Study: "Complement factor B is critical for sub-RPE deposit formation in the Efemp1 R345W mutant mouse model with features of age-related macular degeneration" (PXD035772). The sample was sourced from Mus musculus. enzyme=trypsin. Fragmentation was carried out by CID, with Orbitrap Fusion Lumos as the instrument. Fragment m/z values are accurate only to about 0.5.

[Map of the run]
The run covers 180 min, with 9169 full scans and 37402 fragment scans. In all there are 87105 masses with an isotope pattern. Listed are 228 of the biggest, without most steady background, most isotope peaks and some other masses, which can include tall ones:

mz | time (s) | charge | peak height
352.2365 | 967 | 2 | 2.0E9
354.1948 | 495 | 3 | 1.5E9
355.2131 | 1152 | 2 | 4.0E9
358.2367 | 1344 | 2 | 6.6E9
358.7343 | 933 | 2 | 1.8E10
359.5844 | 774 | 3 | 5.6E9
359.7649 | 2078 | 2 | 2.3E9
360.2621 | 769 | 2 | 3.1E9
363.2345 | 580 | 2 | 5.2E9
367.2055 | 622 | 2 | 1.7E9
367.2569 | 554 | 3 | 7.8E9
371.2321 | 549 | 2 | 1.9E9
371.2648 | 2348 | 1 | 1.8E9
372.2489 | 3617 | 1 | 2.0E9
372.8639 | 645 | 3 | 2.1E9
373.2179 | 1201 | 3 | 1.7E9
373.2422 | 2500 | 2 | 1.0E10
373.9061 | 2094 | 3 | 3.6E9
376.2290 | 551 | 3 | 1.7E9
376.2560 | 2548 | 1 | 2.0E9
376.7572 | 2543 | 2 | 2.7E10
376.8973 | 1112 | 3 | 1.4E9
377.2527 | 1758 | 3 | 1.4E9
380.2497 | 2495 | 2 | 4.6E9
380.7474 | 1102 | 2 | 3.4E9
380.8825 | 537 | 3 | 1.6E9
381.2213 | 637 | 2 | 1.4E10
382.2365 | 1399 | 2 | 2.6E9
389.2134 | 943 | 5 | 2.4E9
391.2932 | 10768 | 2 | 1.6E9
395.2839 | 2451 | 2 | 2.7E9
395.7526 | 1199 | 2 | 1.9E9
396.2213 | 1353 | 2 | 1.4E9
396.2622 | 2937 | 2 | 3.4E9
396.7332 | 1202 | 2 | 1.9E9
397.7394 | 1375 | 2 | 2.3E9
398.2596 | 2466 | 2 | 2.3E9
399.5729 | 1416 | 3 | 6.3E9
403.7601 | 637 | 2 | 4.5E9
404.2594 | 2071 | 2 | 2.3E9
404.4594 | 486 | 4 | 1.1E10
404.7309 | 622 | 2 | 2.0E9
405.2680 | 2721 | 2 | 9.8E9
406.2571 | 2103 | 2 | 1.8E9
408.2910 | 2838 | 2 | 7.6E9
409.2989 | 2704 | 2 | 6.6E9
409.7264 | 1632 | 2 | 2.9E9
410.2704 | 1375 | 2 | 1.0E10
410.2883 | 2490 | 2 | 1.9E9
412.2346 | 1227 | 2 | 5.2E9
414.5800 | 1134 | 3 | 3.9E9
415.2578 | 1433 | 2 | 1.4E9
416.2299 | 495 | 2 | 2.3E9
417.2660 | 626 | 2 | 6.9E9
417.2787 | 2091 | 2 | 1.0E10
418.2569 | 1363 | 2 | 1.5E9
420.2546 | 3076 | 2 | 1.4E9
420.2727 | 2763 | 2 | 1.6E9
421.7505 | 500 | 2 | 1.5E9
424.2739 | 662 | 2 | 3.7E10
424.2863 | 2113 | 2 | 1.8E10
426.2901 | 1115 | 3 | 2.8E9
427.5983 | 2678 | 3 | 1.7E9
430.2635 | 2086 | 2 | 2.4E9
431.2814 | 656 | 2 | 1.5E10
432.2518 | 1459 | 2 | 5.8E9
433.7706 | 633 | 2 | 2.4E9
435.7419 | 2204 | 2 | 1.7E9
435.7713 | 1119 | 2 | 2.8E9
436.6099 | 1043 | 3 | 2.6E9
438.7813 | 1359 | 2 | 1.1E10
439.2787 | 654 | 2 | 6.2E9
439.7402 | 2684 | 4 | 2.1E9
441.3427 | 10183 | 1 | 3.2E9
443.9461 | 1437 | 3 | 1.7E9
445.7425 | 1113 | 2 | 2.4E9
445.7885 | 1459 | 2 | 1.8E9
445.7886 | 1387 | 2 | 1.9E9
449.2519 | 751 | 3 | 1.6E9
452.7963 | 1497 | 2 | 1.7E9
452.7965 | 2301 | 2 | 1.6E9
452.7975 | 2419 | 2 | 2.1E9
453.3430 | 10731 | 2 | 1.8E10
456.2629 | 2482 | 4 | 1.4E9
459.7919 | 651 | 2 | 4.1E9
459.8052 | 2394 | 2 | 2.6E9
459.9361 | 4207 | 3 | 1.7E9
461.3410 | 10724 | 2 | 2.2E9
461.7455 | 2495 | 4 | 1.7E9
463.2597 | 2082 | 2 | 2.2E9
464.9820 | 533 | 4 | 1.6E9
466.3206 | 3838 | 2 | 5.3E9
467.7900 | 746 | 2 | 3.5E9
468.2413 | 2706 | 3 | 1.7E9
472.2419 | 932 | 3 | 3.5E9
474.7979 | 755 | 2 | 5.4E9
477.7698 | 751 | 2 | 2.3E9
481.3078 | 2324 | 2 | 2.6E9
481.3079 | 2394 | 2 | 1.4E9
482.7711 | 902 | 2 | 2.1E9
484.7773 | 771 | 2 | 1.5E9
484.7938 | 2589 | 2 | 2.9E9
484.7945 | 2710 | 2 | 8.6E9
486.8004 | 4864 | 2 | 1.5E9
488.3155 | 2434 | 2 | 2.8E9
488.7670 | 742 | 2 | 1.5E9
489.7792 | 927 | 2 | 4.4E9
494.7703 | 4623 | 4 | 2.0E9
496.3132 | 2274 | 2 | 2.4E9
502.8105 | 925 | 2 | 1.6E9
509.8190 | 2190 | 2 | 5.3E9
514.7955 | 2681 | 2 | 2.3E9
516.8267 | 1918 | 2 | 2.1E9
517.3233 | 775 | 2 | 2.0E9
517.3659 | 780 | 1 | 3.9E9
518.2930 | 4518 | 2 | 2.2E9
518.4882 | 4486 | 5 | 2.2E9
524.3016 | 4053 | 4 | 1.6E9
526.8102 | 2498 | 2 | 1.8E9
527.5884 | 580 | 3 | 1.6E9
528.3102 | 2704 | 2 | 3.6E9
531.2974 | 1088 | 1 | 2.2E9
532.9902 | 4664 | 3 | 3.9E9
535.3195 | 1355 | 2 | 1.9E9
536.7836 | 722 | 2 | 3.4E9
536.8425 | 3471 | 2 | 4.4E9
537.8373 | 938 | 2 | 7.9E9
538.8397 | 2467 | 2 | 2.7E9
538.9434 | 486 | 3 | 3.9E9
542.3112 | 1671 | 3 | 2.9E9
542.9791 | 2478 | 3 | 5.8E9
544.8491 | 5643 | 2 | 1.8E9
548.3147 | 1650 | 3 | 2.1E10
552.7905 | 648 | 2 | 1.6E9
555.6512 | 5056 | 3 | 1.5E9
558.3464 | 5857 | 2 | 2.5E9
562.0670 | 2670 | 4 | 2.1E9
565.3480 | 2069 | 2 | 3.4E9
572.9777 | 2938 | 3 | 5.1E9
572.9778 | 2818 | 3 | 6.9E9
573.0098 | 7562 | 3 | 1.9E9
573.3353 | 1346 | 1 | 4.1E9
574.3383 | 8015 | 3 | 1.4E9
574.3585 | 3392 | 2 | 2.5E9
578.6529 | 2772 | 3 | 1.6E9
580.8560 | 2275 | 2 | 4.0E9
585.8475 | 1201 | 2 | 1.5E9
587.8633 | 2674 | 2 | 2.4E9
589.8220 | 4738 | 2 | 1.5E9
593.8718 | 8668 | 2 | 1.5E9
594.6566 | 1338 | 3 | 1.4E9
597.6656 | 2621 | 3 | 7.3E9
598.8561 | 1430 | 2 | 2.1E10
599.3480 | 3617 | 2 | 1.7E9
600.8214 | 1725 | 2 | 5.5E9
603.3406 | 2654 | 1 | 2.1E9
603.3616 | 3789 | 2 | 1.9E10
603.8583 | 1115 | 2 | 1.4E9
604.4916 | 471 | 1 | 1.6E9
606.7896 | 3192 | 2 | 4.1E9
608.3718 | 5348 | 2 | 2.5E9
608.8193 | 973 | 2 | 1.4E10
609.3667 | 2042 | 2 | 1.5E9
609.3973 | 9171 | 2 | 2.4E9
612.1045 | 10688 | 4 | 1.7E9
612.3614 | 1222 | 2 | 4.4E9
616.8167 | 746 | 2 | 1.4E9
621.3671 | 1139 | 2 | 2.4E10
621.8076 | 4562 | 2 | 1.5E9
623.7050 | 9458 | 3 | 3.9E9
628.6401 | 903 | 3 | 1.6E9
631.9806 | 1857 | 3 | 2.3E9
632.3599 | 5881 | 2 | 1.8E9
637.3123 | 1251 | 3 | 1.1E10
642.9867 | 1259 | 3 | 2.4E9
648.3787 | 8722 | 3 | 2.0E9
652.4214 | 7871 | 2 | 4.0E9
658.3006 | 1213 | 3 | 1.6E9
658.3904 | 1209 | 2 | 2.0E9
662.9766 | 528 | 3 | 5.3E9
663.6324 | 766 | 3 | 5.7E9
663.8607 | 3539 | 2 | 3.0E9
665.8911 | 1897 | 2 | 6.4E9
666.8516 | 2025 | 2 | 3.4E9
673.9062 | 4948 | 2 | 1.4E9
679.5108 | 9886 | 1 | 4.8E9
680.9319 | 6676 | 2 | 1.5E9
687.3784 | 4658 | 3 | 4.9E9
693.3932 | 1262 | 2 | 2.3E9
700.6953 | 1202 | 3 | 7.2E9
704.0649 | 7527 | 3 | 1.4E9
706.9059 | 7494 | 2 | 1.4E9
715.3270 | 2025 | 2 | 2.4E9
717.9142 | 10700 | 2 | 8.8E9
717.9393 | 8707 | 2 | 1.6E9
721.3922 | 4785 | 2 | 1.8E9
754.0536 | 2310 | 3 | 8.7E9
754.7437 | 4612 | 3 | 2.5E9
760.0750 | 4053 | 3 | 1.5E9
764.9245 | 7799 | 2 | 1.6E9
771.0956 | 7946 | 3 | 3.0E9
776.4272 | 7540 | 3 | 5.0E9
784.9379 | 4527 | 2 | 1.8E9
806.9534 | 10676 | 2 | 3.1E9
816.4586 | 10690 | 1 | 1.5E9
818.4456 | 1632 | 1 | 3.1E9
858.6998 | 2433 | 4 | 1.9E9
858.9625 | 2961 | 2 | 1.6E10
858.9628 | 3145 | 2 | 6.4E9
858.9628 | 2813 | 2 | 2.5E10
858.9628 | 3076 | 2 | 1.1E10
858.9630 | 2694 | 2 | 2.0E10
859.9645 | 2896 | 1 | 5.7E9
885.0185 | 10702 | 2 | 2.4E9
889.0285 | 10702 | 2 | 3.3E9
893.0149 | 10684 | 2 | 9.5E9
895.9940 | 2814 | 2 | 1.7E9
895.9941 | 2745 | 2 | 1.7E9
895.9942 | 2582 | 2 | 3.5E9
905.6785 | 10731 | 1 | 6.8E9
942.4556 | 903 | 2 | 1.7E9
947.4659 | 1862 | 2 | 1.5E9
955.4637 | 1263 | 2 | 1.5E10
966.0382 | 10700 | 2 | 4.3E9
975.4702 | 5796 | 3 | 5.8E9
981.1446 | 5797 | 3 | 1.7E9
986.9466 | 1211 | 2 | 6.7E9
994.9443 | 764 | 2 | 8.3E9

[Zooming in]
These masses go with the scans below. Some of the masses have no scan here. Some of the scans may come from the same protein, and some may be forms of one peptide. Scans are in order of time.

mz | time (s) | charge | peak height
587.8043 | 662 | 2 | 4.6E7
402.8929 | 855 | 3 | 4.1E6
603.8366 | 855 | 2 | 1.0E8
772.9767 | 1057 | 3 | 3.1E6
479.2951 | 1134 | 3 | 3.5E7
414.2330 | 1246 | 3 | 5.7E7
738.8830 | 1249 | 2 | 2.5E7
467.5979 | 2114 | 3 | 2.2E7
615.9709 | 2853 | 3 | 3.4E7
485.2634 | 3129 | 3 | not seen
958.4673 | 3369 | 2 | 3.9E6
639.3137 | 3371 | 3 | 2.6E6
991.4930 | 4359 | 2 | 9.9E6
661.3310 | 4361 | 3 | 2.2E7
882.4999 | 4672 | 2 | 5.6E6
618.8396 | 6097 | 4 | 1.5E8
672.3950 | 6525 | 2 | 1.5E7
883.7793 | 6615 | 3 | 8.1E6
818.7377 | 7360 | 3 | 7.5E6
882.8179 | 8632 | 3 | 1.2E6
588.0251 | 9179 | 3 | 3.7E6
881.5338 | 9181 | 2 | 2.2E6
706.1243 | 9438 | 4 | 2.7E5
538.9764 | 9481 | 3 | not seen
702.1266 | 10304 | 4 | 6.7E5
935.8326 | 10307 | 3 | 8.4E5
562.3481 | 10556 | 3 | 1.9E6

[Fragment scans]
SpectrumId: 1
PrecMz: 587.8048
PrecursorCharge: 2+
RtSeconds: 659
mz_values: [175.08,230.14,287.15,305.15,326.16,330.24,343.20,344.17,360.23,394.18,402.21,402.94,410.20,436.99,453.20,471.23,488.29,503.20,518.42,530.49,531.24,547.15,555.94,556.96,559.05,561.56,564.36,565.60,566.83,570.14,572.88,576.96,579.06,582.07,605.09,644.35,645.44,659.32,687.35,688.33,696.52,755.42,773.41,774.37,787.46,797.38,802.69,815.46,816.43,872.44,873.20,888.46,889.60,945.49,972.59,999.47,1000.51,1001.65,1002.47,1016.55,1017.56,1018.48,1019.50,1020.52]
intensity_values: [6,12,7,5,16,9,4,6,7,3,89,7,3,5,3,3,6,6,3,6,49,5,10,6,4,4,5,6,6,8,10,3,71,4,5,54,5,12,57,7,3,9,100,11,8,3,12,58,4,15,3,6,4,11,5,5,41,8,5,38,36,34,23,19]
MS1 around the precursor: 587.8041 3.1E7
Rank 1: (+229.16)-GDEGVQGQR
Probability: 99%
Protein: Type IV collagen alpha 6 chain (Col4a6, Q9ESQ1)
Matched peaks: 175.08 [y1]; 287.15 [b1]; 343.20 [y3-NH3]; 360.23 [y3]; 402.21 [b2]; 471.23 [y4-NH3]; 488.29 [y4]; 503.20 [a3]; 531.24 [b3]; 579.06 [p-H2O^2+]; 644.35 [y6]; 645.44 [y6 13C]; 659.32 [a5]; 687.35 [b5]; 688.33 [b5 13C]; 755.42 [y7-H2O]; 773.41 [y7]; 774.37 [y7 13C]; 787.46 [a6]; 797.38 [b6-H2O]; 815.46 [b6]; 816.43 [b6 13C]; 872.44 [b7]; 888.46 [y8]; 1000.51 [b8]; 1001.65 [b8 13C]

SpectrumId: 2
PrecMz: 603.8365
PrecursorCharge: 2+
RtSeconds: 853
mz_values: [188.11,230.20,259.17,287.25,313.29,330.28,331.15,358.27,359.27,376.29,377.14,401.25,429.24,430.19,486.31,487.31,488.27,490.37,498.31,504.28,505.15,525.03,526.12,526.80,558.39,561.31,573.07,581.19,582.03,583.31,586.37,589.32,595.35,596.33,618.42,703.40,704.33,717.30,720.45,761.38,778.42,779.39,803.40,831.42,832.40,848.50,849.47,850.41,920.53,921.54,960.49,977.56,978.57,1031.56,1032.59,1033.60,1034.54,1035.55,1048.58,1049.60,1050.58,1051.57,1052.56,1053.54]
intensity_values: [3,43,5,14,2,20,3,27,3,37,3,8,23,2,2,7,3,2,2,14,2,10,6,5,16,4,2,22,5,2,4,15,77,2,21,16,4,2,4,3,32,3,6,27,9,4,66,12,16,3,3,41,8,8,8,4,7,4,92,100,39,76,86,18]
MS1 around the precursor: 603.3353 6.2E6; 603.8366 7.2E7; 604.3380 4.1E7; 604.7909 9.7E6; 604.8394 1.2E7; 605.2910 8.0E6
Rank 1: (+229.16)-GAAC(+57.02)NQK(+229.16)
Probability: 99%
Protein: 5,6-dihydroxyindole-2-carboxylic acid oxidase (Tyrp1, P07147)
Matched peaks: 259.17 [a1]; 287.25 [b1]; 330.28 [a2]; 358.27 [b2]; 376.29 [y1]; 377.14 [y1 13C]; 401.25 [a3]; 429.24 [b3]; 430.19 [b3 13C]; 486.31 [y2-H2O]; 487.31 [y2-NH3]; 504.28 [y2]; 505.15 [y2 13C]; 561.31 [a4]; 589.32 [b4]; 618.42 [y3]; 703.40 [b5]; 704.33 [b5 13C]; 761.38 [y4-NH3]; 778.42 [y4]; 779.39 [y4 13C]; 803.40 [a6]; 831.42 [b6]; 849.47 [y5]; 850.41 [y5 13C]; 920.53 [y6]; 921.54 [y6 13C]

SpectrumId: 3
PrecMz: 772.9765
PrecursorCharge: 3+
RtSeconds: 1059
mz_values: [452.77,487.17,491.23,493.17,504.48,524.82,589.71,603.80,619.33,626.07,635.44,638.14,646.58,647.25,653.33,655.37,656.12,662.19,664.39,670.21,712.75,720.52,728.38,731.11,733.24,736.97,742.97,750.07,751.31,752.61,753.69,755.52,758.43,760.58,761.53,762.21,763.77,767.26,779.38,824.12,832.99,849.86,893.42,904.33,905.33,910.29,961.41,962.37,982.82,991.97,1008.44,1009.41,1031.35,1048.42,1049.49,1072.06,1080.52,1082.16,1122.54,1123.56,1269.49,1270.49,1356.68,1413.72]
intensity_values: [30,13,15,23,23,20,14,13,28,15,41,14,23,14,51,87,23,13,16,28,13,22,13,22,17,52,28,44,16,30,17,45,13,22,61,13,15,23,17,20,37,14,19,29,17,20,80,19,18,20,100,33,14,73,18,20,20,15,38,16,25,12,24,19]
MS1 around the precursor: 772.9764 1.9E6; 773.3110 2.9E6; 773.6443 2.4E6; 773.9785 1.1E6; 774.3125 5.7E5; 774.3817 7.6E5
Rank 1: (+229.16)-TC(+57.02)QC(+57.02)NDNFSGHNC(+57.02)GTC(+57.02)R
Probability: 99%
Protein: 5,6-dihydroxyindole-2-carboxylic acid oxidase (Tyrp1, P07147)
Matched peaks: 452.77 [y7^2+]; 491.23 [b2]; 493.17 [y4]; 524.82 [y9^2+]; 619.33 [b3]; 635.44 [b8^2+]; 653.33 [y5]; 655.37 [y11^2+]; 712.75 [y12^2+]; 779.38 [b4]; 832.99 [b12^2+]; 849.86 [y14^2+]; 893.42 [b5]; 904.33 [y7]; 905.33 [y7 13C]; 961.41 [y8]; 962.37 [y8 13C]; 991.97 [b15^2+]; 1008.44 [b6]; 1009.41 [b6 13C]; 1048.42 [y9]; 1049.49 [y9 13C]; 1072.06 [b16^2+]; 1122.54 [b7]; 1123.56 [b7 13C]; 1269.49 [b8]; 1270.49 [b8 13C]; 1356.68 [b9]; 1413.72 [b10]

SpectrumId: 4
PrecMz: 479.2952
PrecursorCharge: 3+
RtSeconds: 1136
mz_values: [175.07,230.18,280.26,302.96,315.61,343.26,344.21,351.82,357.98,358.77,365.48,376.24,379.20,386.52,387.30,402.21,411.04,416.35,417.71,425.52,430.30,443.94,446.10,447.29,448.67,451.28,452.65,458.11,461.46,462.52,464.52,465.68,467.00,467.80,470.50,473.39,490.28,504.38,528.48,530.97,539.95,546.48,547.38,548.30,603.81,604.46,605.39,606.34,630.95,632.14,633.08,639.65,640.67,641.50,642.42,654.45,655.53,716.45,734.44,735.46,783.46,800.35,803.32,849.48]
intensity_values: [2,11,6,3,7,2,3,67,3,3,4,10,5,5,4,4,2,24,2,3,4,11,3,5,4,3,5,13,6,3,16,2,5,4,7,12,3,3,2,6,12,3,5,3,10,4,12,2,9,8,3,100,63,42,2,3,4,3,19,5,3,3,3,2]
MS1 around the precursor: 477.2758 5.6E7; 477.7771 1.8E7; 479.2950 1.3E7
Rank 1: (+229.16)-FIPFPASAK(+229.16)
Probability: 95%
Protein: Tapasin (Tapbp, Q9R233)
Matched peaks: 351.82 [y5^2+]; 376.24 [y1]; 416.35 [b5^2+ or y6-H2O^2+]; 447.29 [y2]; 490.28 [b2]; 605.39 [y4]; 606.34 [y4 13C]; 734.44 [b4]; 735.46 [b4 13C]; 849.48 [y6]

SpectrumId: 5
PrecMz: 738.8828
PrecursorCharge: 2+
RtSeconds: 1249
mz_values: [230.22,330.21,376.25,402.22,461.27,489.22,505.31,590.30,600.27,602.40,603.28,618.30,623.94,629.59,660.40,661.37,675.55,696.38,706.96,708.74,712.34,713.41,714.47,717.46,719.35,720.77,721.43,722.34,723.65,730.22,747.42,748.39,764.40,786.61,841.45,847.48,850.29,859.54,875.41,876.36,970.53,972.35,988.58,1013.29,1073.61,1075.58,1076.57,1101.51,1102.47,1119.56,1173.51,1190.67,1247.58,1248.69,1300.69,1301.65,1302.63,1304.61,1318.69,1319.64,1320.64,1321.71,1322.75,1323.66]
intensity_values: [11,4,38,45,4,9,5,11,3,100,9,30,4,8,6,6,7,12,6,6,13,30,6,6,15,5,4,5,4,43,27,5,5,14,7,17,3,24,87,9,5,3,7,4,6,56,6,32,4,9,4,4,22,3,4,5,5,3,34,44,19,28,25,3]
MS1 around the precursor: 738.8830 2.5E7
Rank 1: (+229.16)-GDSEEQPEK(+229.16)
Probability: 99%
Protein: AT-rich interactive domain-containing protein 1B (Arid1b, E9Q4N7)
Matched peaks: 376.25 [y1]; 402.22 [b2]; 461.27 [a3]; 489.22 [b3]; 505.31 [y2]; 590.30 [a4]; 600.27 [b4-H2O]; 602.40 [y3]; 603.28 [y3 13C]; 618.30 [b4]; 712.34 [y4-H2O]; 713.41 [y4-NH3]; 714.47 [y4-NH3 13C]; 719.35 [a5]; 730.22 [p-H2O^2+]; 747.42 [b5]; 748.39 [b5 13C]; 841.45 [y5-H2O]; 847.48 [a6]; 859.54 [y5]; 875.41 [b6]; 876.36 [b6 13C]; 970.53 [y6-H2O]; 972.35 [b7]; 988.58 [y6]; 1075.58 [y7]; 1076.57 [y7 13C]; 1101.51 [b8]; 1102.47 [b8 13C]; 1173.51 [y8-NH3]; 1190.67 [y8]

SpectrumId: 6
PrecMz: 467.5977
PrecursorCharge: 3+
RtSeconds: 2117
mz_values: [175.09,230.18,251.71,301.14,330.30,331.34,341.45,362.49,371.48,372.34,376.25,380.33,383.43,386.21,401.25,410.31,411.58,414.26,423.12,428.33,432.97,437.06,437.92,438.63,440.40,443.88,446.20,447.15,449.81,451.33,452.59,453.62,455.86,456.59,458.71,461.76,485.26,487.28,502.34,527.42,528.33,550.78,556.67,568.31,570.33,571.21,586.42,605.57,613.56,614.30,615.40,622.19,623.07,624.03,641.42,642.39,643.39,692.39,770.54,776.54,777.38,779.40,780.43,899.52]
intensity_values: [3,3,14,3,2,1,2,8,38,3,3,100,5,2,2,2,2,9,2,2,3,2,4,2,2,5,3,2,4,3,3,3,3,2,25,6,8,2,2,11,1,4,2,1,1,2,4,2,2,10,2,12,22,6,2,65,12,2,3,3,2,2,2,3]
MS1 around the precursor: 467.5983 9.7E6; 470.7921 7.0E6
Rank 1: (+229.16)-ALLDQEGNRR
Probability: 99%
Protein: RAS guanyl-releasing protein 2 (Rasgrp2, Q9QUG9)
Matched peaks: 175.09 [y1]; 251.71 [y4^2+]; 301.14 [b1]; 371.48 [y6-H2O^2+]; 380.33 [y6^2+]; 414.26 [b2]; 437.92 [y7^2+]; 485.26 [y4-NH3 or y8-H2O^2+]; 502.34 [y4]; 527.42 [b3]; 528.33 [b3 13C]; 550.78 [y9^2+]; 642.39 [b4]; 643.39 [b4 13C]; 770.54 [b5]; 899.52 [b6]

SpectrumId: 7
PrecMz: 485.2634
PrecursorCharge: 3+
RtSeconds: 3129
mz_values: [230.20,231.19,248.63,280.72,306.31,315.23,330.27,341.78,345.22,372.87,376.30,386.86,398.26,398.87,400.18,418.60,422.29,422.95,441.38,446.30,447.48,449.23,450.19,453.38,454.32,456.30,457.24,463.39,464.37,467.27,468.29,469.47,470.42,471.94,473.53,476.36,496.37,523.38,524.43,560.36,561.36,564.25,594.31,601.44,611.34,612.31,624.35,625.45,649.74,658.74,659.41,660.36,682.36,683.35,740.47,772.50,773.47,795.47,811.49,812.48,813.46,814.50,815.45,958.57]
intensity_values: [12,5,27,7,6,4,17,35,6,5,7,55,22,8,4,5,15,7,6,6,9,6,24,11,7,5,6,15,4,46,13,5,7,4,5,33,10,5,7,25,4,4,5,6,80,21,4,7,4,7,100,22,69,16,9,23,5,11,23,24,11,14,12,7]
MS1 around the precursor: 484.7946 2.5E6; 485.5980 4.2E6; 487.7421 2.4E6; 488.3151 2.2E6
Rank 1: (+229.16)-C(+57.02)VAVIADSRPH
Probability: 99%
Protein: 5,6-dihydroxyindole-2-carboxylic acid oxidase (Tyrp1, P07147)
Matched peaks: 248.63 [y4^2+]; 306.31 [y5^2+]; 330.27 [b4^2+]; 341.78 [y6^2+]; 386.86 [b5^2+]; 398.26 [y7^2+]; 422.29 [b6^2+]; 496.37 [y4]; 523.38 [b8^2+]; 560.36 [b3]; 561.36 [b3 13C]; 594.31 [y5-NH3]; 601.44 [b9^2+]; 611.34 [y5]; 612.31 [y5 13C]; 659.41 [b4]; 660.36 [b4 13C]; 682.36 [y6]; 683.35 [y6 13C]; 772.50 [b5]; 773.47 [b5 13C]; 795.47 [y7]; 958.57 [b7]

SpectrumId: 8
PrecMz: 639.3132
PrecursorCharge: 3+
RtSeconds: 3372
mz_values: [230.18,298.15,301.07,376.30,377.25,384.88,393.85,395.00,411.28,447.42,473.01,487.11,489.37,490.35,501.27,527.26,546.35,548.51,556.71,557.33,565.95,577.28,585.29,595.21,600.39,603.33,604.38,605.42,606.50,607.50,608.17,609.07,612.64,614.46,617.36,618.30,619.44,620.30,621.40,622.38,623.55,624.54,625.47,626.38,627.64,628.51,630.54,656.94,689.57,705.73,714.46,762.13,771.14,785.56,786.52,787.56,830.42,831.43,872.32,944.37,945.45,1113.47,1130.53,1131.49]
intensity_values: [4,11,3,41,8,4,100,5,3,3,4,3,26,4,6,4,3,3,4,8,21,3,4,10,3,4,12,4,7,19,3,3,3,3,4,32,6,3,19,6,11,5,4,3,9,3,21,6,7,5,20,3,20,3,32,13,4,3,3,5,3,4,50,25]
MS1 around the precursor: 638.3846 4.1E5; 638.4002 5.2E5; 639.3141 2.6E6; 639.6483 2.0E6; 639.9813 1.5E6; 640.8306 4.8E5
Rank 1: (+42.01)-M(+15.99)EREPENGEPAEIK(+229.16)
Probability: 99%
Protein: Spartin (Spart, Q8R1X6)
Matched peaks: 301.07 [b2-H2O]; 376.30 [y1]; 377.25 [y1 13C]; 393.85 [y5^2+]; 489.37 [y2]; 490.35 [y2 13C]; 501.27 [b8^2+]; 565.95 [b9^2+]; 604.38 [b4]; 605.42 [b4 13C]; 614.46 [b10^2+]; 618.30 [y3]; 619.44 [y3 13C]; 656.94 [y10^2+]; 689.57 [y4]; 714.46 [b12^2+]; 771.14 [b13^2+]; 786.52 [y5]; 787.56 [y5 13C]; 830.42 [b6]; 944.37 [b7]; 945.45 [b7 13C]; 1130.53 [b9]; 1131.49 [b9 13C]

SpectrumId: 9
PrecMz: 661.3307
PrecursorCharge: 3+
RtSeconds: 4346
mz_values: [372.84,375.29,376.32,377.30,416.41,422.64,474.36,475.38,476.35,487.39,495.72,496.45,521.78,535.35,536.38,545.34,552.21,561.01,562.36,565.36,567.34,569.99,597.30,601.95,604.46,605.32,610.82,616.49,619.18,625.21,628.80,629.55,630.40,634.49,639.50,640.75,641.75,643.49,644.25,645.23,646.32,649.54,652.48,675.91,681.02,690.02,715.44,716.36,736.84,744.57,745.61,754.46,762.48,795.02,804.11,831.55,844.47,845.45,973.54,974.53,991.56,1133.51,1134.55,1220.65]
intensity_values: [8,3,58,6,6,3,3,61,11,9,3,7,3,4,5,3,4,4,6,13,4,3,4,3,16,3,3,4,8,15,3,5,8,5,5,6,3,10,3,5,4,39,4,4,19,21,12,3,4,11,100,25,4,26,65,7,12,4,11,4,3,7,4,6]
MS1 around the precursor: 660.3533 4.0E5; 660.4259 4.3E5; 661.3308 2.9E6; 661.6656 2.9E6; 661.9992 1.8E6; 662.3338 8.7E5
Rank 1: (+229.16)-EGEGIEEC(+57.02)SGTEVK(+229.16)
Probability: 99%
Protein: Protein 4.1 (Epb41, P48193)
Matched peaks: 376.32 [y1]; 377.30 [y1 13C]; 475.38 [y2]; 476.35 [y2 13C]; 487.39 [b7^2+]; 545.34 [b3]; 567.34 [b8^2+]; 569.99 [y8^2+]; 604.46 [y3]; 605.32 [y3 13C]; 610.82 [b9^2+]; 630.40 [b10-H2O^2+]; 634.49 [y9^2+]; 639.50 [b10^2+]; 681.02 [b11-H2O^2+]; 690.02 [b11^2+]; 715.44 [b5]; 716.36 [b5 13C]; 744.57 [y5-H2O]; 745.61 [b12-H2O^2+]; 754.46 [b12^2+]; 762.48 [y5]; 795.02 [b13-H2O^2+]; 804.11 [b13^2+]; 831.55 [y6-H2O]; 844.47 [b6]; 845.45 [b6 13C]; 973.54 [b7]; 974.53 [b7 13C]; 991.56 [y7-H2O]; 1133.51 [b8]; 1134.55 [b8 13C]; 1220.65 [b9]

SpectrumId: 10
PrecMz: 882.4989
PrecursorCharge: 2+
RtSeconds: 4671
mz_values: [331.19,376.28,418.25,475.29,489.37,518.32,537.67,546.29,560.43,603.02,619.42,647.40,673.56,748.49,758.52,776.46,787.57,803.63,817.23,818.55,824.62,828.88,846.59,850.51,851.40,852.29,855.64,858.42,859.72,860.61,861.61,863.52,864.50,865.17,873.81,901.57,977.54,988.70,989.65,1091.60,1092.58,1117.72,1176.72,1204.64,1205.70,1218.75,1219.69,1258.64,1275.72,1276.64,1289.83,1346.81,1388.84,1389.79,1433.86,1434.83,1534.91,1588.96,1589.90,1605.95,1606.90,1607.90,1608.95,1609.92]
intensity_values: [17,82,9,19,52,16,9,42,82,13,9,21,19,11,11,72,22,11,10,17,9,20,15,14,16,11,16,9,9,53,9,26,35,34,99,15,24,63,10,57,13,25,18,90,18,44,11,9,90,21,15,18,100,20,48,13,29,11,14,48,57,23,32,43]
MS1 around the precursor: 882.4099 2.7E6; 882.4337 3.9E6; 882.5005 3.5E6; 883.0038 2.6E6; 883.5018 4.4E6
Rank 1: (+229.16)-TSGATESNNIAIK(+229.16)
Probability: 99%
Protein: Cysteine desulfurase (Nfs1, Q9Z1J3)
Matched peaks: 331.19 [b1]; 376.28 [y1]; 418.25 [b2]; 475.29 [b3]; 489.37 [y2]; 518.32 [a4]; 546.29 [b4]; 560.43 [y3]; 619.42 [a5]; 647.40 [b5]; 673.56 [y4]; 748.49 [a6]; 758.52 [b6-H2O]; 776.46 [b6]; 787.57 [y5]; 863.52 [b7]; 873.81 [p-H2O^2+]; 901.57 [y6]; 977.54 [b8]; 988.70 [y7]; 989.65 [y7 13C]; 1091.60 [b9]; 1092.58 [b9 13C]; 1117.72 [y8]; 1176.72 [a10]; 1204.64 [b10]; 1205.70 [b10 13C]; 1218.75 [y9]; 1219.69 [y9 13C]; 1258.64 [b11-NH3]; 1275.72 [b11]; 1276.64 [b11 13C]; 1289.83 [y10]; 1346.81 [y11]; 1388.84 [b12]; 1389.79 [b12 13C]; 1433.86 [y12]; 1434.83 [y12 13C]

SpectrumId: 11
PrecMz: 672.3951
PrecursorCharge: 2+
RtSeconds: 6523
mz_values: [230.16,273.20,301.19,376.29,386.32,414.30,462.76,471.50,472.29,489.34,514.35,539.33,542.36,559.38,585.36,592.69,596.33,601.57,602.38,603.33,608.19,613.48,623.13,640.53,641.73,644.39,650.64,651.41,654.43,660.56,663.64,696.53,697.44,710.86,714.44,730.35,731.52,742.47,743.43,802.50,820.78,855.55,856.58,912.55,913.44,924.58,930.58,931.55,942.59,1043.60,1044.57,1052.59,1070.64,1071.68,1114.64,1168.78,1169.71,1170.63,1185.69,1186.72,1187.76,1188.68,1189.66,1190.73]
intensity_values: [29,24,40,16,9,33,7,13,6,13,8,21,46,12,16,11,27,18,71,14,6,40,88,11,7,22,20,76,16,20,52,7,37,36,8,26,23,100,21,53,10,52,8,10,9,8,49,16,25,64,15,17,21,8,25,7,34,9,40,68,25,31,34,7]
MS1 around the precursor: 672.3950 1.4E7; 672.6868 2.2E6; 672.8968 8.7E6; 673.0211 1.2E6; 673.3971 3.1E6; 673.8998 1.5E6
Rank 1: (+229.16)-ALQAELSQVR
Probability: 99%
Protein: FYVE and coiled-coil domain-containing protein 1 (Fyco1, Q8VDC1)
Matched peaks: 273.20 [a1]; 301.19 [b1]; 386.32 [a2]; 414.30 [b2]; 489.34 [y4]; 514.35 [a3]; 542.36 [b3]; 585.36 [y5-NH3 or a4]; 596.33 [b4-NH3]; 602.38 [y5]; 603.33 [y5 13C]; 613.48 [b4]; 663.64 [p-H2O^2+]; 714.44 [y6-NH3 or a5]; 742.47 [b5]; 743.43 [b5 13C]; 802.50 [y7]; 855.55 [b6]; 856.58 [b6 13C]; 912.55 [y8-H2O]; 924.58 [b7-H2O]; 930.58 [y8]; 931.55 [y8 13C]; 942.59 [b7]; 1043.60 [y9]; 1044.57 [y9 13C]; 1052.59 [b8-H2O]; 1070.64 [b8]; 1071.68 [b8 13C]; 1169.71 [b9]; 1170.63 [b9 13C]

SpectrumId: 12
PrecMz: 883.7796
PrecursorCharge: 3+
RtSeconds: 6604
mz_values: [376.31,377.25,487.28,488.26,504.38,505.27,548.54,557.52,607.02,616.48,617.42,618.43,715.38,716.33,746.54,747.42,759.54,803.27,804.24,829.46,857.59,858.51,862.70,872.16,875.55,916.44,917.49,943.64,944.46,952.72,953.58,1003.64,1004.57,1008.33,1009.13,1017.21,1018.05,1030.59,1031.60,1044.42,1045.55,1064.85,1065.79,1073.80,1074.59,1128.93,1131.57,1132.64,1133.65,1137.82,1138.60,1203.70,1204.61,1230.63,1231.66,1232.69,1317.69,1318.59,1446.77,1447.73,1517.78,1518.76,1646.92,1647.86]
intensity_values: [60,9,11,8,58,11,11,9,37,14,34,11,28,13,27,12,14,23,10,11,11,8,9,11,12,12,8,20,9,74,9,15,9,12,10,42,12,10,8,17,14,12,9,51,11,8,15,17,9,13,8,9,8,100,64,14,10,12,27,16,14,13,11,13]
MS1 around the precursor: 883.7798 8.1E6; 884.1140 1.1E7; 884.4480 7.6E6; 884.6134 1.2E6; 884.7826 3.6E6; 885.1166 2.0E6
Rank 1: (+229.16)-EEQVNNSTVSEAEQEELQK(+229.16)
Probability: 99%
Protein: FYVE and coiled-coil domain-containing protein 1 (Fyco1, Q8VDC1)
Matched peaks: 376.31 [y1]; 377.25 [y1 13C]; 488.26 [b2]; 504.38 [y2]; 505.27 [y2 13C]; 607.02 [b9-H2O^2+]; 617.42 [y3]; 618.43 [y3 13C]; 715.38 [b4]; 716.33 [b4 13C]; 746.54 [y4]; 747.42 [y4 13C]; 759.54 [b12^2+]; 829.46 [b5]; 857.59 [y5-H2O]; 875.55 [y5]; 943.64 [b15-H2O^2+ or b6]; 952.72 [b15^2+]; 1003.64 [y6]; 1004.57 [y6 13C]; 1017.21 [b16^2+]; 1030.59 [b7]; 1073.80 [b17^2+]; 1131.57 [b8]; 1132.64 [y7]; 1133.65 [y7 13C]; 1137.82 [b18^2+ or y18-NH3^2+]; 1203.70 [y8]; 1204.61 [y8 13C]; 1230.63 [b9]; 1231.66 [b9 13C]; 1317.69 [b10]; 1446.77 [b11]; 1447.73 [b11 13C]; 1517.78 [b12]; 1646.92 [b13]; 1647.86 [b13 13C]

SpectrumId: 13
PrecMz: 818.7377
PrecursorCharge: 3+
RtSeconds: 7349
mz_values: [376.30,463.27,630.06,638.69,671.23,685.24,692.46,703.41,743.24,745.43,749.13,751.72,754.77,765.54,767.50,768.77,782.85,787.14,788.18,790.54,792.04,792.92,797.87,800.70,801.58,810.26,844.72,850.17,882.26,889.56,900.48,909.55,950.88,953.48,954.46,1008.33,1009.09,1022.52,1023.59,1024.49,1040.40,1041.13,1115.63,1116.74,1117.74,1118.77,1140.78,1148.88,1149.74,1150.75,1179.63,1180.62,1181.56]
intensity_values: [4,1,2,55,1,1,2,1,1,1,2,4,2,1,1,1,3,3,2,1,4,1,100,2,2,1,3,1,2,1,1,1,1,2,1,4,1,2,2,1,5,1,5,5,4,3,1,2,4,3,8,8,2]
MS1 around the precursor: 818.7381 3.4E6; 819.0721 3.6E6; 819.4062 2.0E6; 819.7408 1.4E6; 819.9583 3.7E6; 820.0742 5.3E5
Rank 1: (+229.16)-NFM(+15.99)ESVPEPRPSEW(+31.99)DK(+229.16)
Probability: 80%
Protein: Protein 4.1 (Epb41, P48193), if the peptide is right
Matched peaks: 376.30 [y1]; 638.69 [y8^2+ or b9^2+]; 792.04 [y11-H2O^2+]; 844.72 [y12^2+]; 953.48 [b6]; 954.46 [b6 13C]; 1022.52 [y6]; 1179.63 [b8]

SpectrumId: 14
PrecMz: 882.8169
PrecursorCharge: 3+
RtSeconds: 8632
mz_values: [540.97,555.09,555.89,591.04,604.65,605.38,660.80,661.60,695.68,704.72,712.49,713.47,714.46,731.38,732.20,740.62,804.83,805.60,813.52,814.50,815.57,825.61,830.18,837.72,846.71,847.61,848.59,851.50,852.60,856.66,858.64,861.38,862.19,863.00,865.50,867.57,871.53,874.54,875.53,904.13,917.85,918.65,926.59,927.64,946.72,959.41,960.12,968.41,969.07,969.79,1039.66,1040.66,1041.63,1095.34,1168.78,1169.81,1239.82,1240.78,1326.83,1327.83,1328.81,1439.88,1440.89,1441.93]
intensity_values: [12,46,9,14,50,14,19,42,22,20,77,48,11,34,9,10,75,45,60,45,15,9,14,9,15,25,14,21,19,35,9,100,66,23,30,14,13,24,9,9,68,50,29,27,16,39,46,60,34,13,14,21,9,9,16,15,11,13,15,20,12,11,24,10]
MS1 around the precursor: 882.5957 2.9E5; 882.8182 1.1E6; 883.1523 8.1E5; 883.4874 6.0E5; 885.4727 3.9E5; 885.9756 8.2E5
Rank 1: (+229.16)-AETQSQPHVLSAELLTPGVQGVR
Probability: 90%
Protein: Sickle tail protein (Skt, A2AQ25)
Matched peaks: 555.09 [b8^2+]; 604.65 [b9^2+]; 704.72 [b11^2+]; 712.49 [y7]; 804.83 [b13^2+]; 813.52 [y8]; 861.38 [b14^2+]; 874.54 [b6]; 875.53 [b6 13C]; 917.85 [b15^2+]; 926.59 [y9]; 968.41 [b16^2+]; 1039.66 [y10]; 1168.78 [y11]; 1169.81 [y11 13C]; 1239.82 [y12]; 1326.83 [y13]; 1439.88 [y14]

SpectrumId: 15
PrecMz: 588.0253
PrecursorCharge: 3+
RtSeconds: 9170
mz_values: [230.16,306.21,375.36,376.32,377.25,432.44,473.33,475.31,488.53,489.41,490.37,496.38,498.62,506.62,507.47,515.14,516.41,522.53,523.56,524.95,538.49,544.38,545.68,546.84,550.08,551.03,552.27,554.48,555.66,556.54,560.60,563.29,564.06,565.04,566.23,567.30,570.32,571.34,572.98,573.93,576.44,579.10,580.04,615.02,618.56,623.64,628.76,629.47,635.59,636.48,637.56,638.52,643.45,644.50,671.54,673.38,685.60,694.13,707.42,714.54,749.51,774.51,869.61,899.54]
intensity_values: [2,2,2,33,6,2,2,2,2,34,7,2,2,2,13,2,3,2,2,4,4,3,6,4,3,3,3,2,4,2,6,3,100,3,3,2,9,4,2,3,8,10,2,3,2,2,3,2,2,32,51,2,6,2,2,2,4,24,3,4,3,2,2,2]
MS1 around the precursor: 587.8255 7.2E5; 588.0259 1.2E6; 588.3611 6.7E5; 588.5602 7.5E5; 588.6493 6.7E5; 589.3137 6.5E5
Rank 1: (+229.16)-SQVVAGQNLFIK(+229.16)
Probability: 99%
Protein: Stefin-3 (Stfa3, P35173)
Matched peaks: 376.32 [y1]; 489.41 [y2]; 490.37 [y2 13C]; 507.47 [b8^2+]; 524.95 [y7^2+]; 544.38 [b3]; 560.60 [y8^2+]; 564.06 [b9^2+]; 636.48 [y3]; 637.56 [b10^2+]; 643.45 [b4]; 644.50 [b4 13C]; 694.13 [b11^2+]; 714.54 [b5]; 749.51 [y4]; 899.54 [b7]

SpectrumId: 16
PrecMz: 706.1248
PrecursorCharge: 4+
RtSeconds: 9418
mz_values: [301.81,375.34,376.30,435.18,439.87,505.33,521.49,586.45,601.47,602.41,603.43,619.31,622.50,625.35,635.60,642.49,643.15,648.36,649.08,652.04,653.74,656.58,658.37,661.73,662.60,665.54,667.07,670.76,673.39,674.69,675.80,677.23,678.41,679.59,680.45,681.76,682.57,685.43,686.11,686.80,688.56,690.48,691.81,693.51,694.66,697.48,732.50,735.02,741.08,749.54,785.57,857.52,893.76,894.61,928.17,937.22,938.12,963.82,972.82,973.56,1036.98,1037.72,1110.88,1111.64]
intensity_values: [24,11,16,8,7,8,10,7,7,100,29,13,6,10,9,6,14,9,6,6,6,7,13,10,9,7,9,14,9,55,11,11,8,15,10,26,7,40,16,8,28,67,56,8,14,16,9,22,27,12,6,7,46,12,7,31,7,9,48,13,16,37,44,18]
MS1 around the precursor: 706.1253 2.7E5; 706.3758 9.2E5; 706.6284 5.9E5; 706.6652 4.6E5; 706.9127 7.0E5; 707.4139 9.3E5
Rank 1: (+229.16)-VGTLEQLAEVHGPPQSAEM(+15.99)PEK(+229.16)
Probability: 90%
Protein: FYVE and coiled-coil domain-containing protein 1 (Fyco1, Q8VDC1)
Matched peaks: 301.81 [y3^2+]; 375.34 [y4^2+]; 376.30 [y1]; 439.87 [y5^2+]; 505.33 [y2]; 602.41 [y3]; 603.43 [y3 13C]; 732.50 [b12^2+ or y4-NH3]; 749.54 [y4]; 857.52 [b6]; 893.76 [b15^2+]; 928.17 [b16-H2O^2+]; 937.22 [b16^2+]; 972.82 [b17^2+]; 1036.98 [b18^2+]; 1110.88 [b19^2+]

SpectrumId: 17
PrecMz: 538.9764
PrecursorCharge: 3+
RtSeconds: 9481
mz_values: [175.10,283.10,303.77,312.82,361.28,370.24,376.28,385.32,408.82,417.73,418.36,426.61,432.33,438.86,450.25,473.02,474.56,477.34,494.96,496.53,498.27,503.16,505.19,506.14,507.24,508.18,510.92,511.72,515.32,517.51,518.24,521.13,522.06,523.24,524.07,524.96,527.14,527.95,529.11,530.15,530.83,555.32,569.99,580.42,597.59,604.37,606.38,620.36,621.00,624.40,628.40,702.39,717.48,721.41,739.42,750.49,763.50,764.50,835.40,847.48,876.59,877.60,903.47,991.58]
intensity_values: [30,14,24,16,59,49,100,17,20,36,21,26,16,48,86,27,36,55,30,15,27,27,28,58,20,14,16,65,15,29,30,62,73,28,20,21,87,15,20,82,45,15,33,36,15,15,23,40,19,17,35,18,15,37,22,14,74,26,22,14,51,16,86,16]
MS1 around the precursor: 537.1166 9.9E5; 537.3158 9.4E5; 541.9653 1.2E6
Rank 1: (+229.16)-YSIGLLDM(+15.99)TK(+229.16)
Probability: 99%
Protein: Cone cGMP-specific 3',5'-cyclic phosphodiesterase subunit alpha' (Pde6c, Q91ZQ1)
Matched peaks: 312.82 [y3^2+]; 370.24 [y4^2+]; 376.28 [y1]; 438.86 [b6^2+]; 477.34 [y2]; 496.53 [b7^2+]; 511.72 [y7^2+]; 569.99 [b8^2+]; 606.38 [y3-H2O]; 620.36 [b9^2+]; 624.40 [y3]; 739.42 [y4]; 763.50 [b5]; 764.50 [b5 13C]; 876.59 [b6]; 877.60 [b6 13C]; 991.58 [b7]

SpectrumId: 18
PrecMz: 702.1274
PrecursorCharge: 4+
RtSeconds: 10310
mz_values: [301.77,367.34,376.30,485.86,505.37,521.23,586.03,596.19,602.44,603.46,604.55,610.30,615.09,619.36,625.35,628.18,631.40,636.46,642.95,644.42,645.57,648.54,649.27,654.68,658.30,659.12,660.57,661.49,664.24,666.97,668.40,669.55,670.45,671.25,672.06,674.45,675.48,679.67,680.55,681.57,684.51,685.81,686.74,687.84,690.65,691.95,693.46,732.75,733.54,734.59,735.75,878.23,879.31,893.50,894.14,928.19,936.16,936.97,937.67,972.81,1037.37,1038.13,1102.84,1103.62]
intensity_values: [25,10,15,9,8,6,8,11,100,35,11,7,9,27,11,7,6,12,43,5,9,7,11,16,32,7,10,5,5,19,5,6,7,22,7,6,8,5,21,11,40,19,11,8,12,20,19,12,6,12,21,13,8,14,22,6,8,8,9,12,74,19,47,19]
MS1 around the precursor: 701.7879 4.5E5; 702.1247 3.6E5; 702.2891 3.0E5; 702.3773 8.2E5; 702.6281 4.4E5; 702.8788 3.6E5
Relative to scan 16, the neutral mass is about 15.99 Da lighter. Recurring here: scan 16's b15^2+, b17^2+, b18^2+, y1, y2, y3 and y3^2+. Moved by the same mass, divided by the ion's charge: scan 16's b19^2+ to 1102.84, y4^2+ to 367.34.
Rank 1: (+229.16)-VGTLEQLAEVHGPPQSAEMPEK(+229.16)
Probability: 90%
Protein: FYVE and coiled-coil domain-containing protein 1 (Fyco1, Q8VDC1)
Matched peaks: 301.77 [y3^2+]; 367.34 [y4^2+]; 376.30 [y1]; 505.37 [y2]; 602.44 [y3]; 603.46 [y3 13C]; 732.75 [b12^2+]; 893.50 [b15^2+]; 928.19 [b16-H2O^2+]; 972.81 [b17^2+]; 1037.37 [b18^2+]; 1102.84 [b19^2+]

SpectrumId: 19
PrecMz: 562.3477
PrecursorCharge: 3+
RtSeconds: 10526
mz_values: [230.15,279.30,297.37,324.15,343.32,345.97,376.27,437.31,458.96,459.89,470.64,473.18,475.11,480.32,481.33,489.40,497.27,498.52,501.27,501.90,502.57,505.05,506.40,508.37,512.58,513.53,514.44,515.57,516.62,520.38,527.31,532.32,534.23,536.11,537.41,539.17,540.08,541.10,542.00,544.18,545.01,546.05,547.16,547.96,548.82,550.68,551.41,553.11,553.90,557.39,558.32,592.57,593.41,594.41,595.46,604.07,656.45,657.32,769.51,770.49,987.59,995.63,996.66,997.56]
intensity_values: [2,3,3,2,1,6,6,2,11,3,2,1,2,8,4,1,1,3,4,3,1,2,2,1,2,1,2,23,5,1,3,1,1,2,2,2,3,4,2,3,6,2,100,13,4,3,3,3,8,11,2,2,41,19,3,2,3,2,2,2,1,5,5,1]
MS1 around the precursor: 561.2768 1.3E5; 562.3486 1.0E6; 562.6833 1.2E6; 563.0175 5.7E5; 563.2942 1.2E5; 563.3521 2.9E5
Rank 1: (+229.16)-LHLPPEIVPATLR
Probability: 99%
Protein: Small ribosomal subunit protein eS10 (Rps10, P63325)
Matched peaks: 279.30 [y5^2+]; 297.37 [b3^2+]; 458.96 [b6^2+]; 480.32 [b2]; 498.52 [y9^2+]; 515.57 [b7^2+]; 547.16 [y10^2+]; 557.39 [y5]; 558.32 [y5 13C]; 593.41 [b3]; 594.41 [b3 13C]; 656.45 [y6]; 995.63 [y9]

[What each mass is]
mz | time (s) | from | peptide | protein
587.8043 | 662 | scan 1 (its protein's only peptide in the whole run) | (+229.16)-GDEGVQGQR | Col4a6 (rests on one peptide)
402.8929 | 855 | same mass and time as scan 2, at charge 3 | (+229.16)-GAAC(+57.02)NQK(+229.16) | Tyrp1
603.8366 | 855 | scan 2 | (+229.16)-GAAC(+57.02)NQK(+229.16) | Tyrp1
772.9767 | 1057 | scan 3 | (+229.16)-TC(+57.02)QC(+57.02)NDNFSGHNC(+57.02)GTC(+57.02)R | Tyrp1
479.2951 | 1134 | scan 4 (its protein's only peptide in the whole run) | (+229.16)-FIPFPASAK(+229.16) | Tapbp (rests on one peptide)
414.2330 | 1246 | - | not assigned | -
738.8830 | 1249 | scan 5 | (+229.16)-GDSEEQPEK(+229.16) | Arid1b
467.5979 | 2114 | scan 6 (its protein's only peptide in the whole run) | (+229.16)-ALLDQEGNRR | Rasgrp2 (rests on one peptide)
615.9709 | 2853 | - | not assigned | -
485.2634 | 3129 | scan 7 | (+229.16)-C(+57.02)VAVIADSRPH | Tyrp1
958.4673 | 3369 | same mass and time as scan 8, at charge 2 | (+42.01)-M(+15.99)EREPENGEPAEIK(+229.16) | Spart
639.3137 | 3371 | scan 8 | (+42.01)-M(+15.99)EREPENGEPAEIK(+229.16) | Spart
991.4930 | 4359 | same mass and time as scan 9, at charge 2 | (+229.16)-EGEGIEEC(+57.02)SGTEVK(+229.16) | Epb41
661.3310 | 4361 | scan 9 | (+229.16)-EGEGIEEC(+57.02)SGTEVK(+229.16) | Epb41
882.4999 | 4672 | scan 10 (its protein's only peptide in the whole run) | (+229.16)-TSGATESNNIAIK(+229.16) | Nfs1 (rests on one peptide)
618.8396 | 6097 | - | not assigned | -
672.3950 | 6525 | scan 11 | (+229.16)-ALQAELSQVR | Fyco1
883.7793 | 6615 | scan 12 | (+229.16)-EEQVNNSTVSEAEQEELQK(+229.16) | Fyco1
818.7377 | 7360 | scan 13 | (+229.16)-NFM(+15.99)ESVPEPRPSEW(+31.99)DK(+229.16) (uncertain) | Epb41, if the peptide is right
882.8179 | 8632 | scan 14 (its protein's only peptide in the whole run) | (+229.16)-AETQSQPHVLSAELLTPGVQGVR | Skt (rests on one peptide)
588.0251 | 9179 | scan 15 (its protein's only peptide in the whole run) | (+229.16)-SQVVAGQNLFIK(+229.16) | Stfa3 (rests on one peptide)
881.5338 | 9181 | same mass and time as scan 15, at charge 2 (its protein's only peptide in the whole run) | (+229.16)-SQVVAGQNLFIK(+229.16) | Stfa3 (rests on one peptide)
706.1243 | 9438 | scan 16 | (+229.16)-VGTLEQLAEVHGPPQSAEM(+15.99)PEK(+229.16) | Fyco1
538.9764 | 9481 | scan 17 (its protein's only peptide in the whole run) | (+229.16)-YSIGLLDM(+15.99)TK(+229.16) | Pde6c (rests on one peptide)
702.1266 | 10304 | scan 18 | (+229.16)-VGTLEQLAEVHGPPQSAEMPEK(+229.16) | Fyco1
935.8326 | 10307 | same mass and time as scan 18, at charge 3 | (+229.16)-VGTLEQLAEVHGPPQSAEMPEK(+229.16) | Fyco1
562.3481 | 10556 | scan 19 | (+229.16)-LHLPPEIVPATLR | Rps10

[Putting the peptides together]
- Scans 2, 3 and 7: 3 peptides of 5,6-dihydroxyindole-2-carboxylic acid oxidase (Tyrp1, P07147). These scans cover residues 65-75, 98-114 and 119-125 of its 537 residues.
- Scans 11, 12, 16 and 18: 3 peptides of FYVE and coiled-coil domain-containing protein 1 (Fyco1, Q8VDC1). These scans cover residues 541-562, 569-587 and 831-840 of its 1437 residues.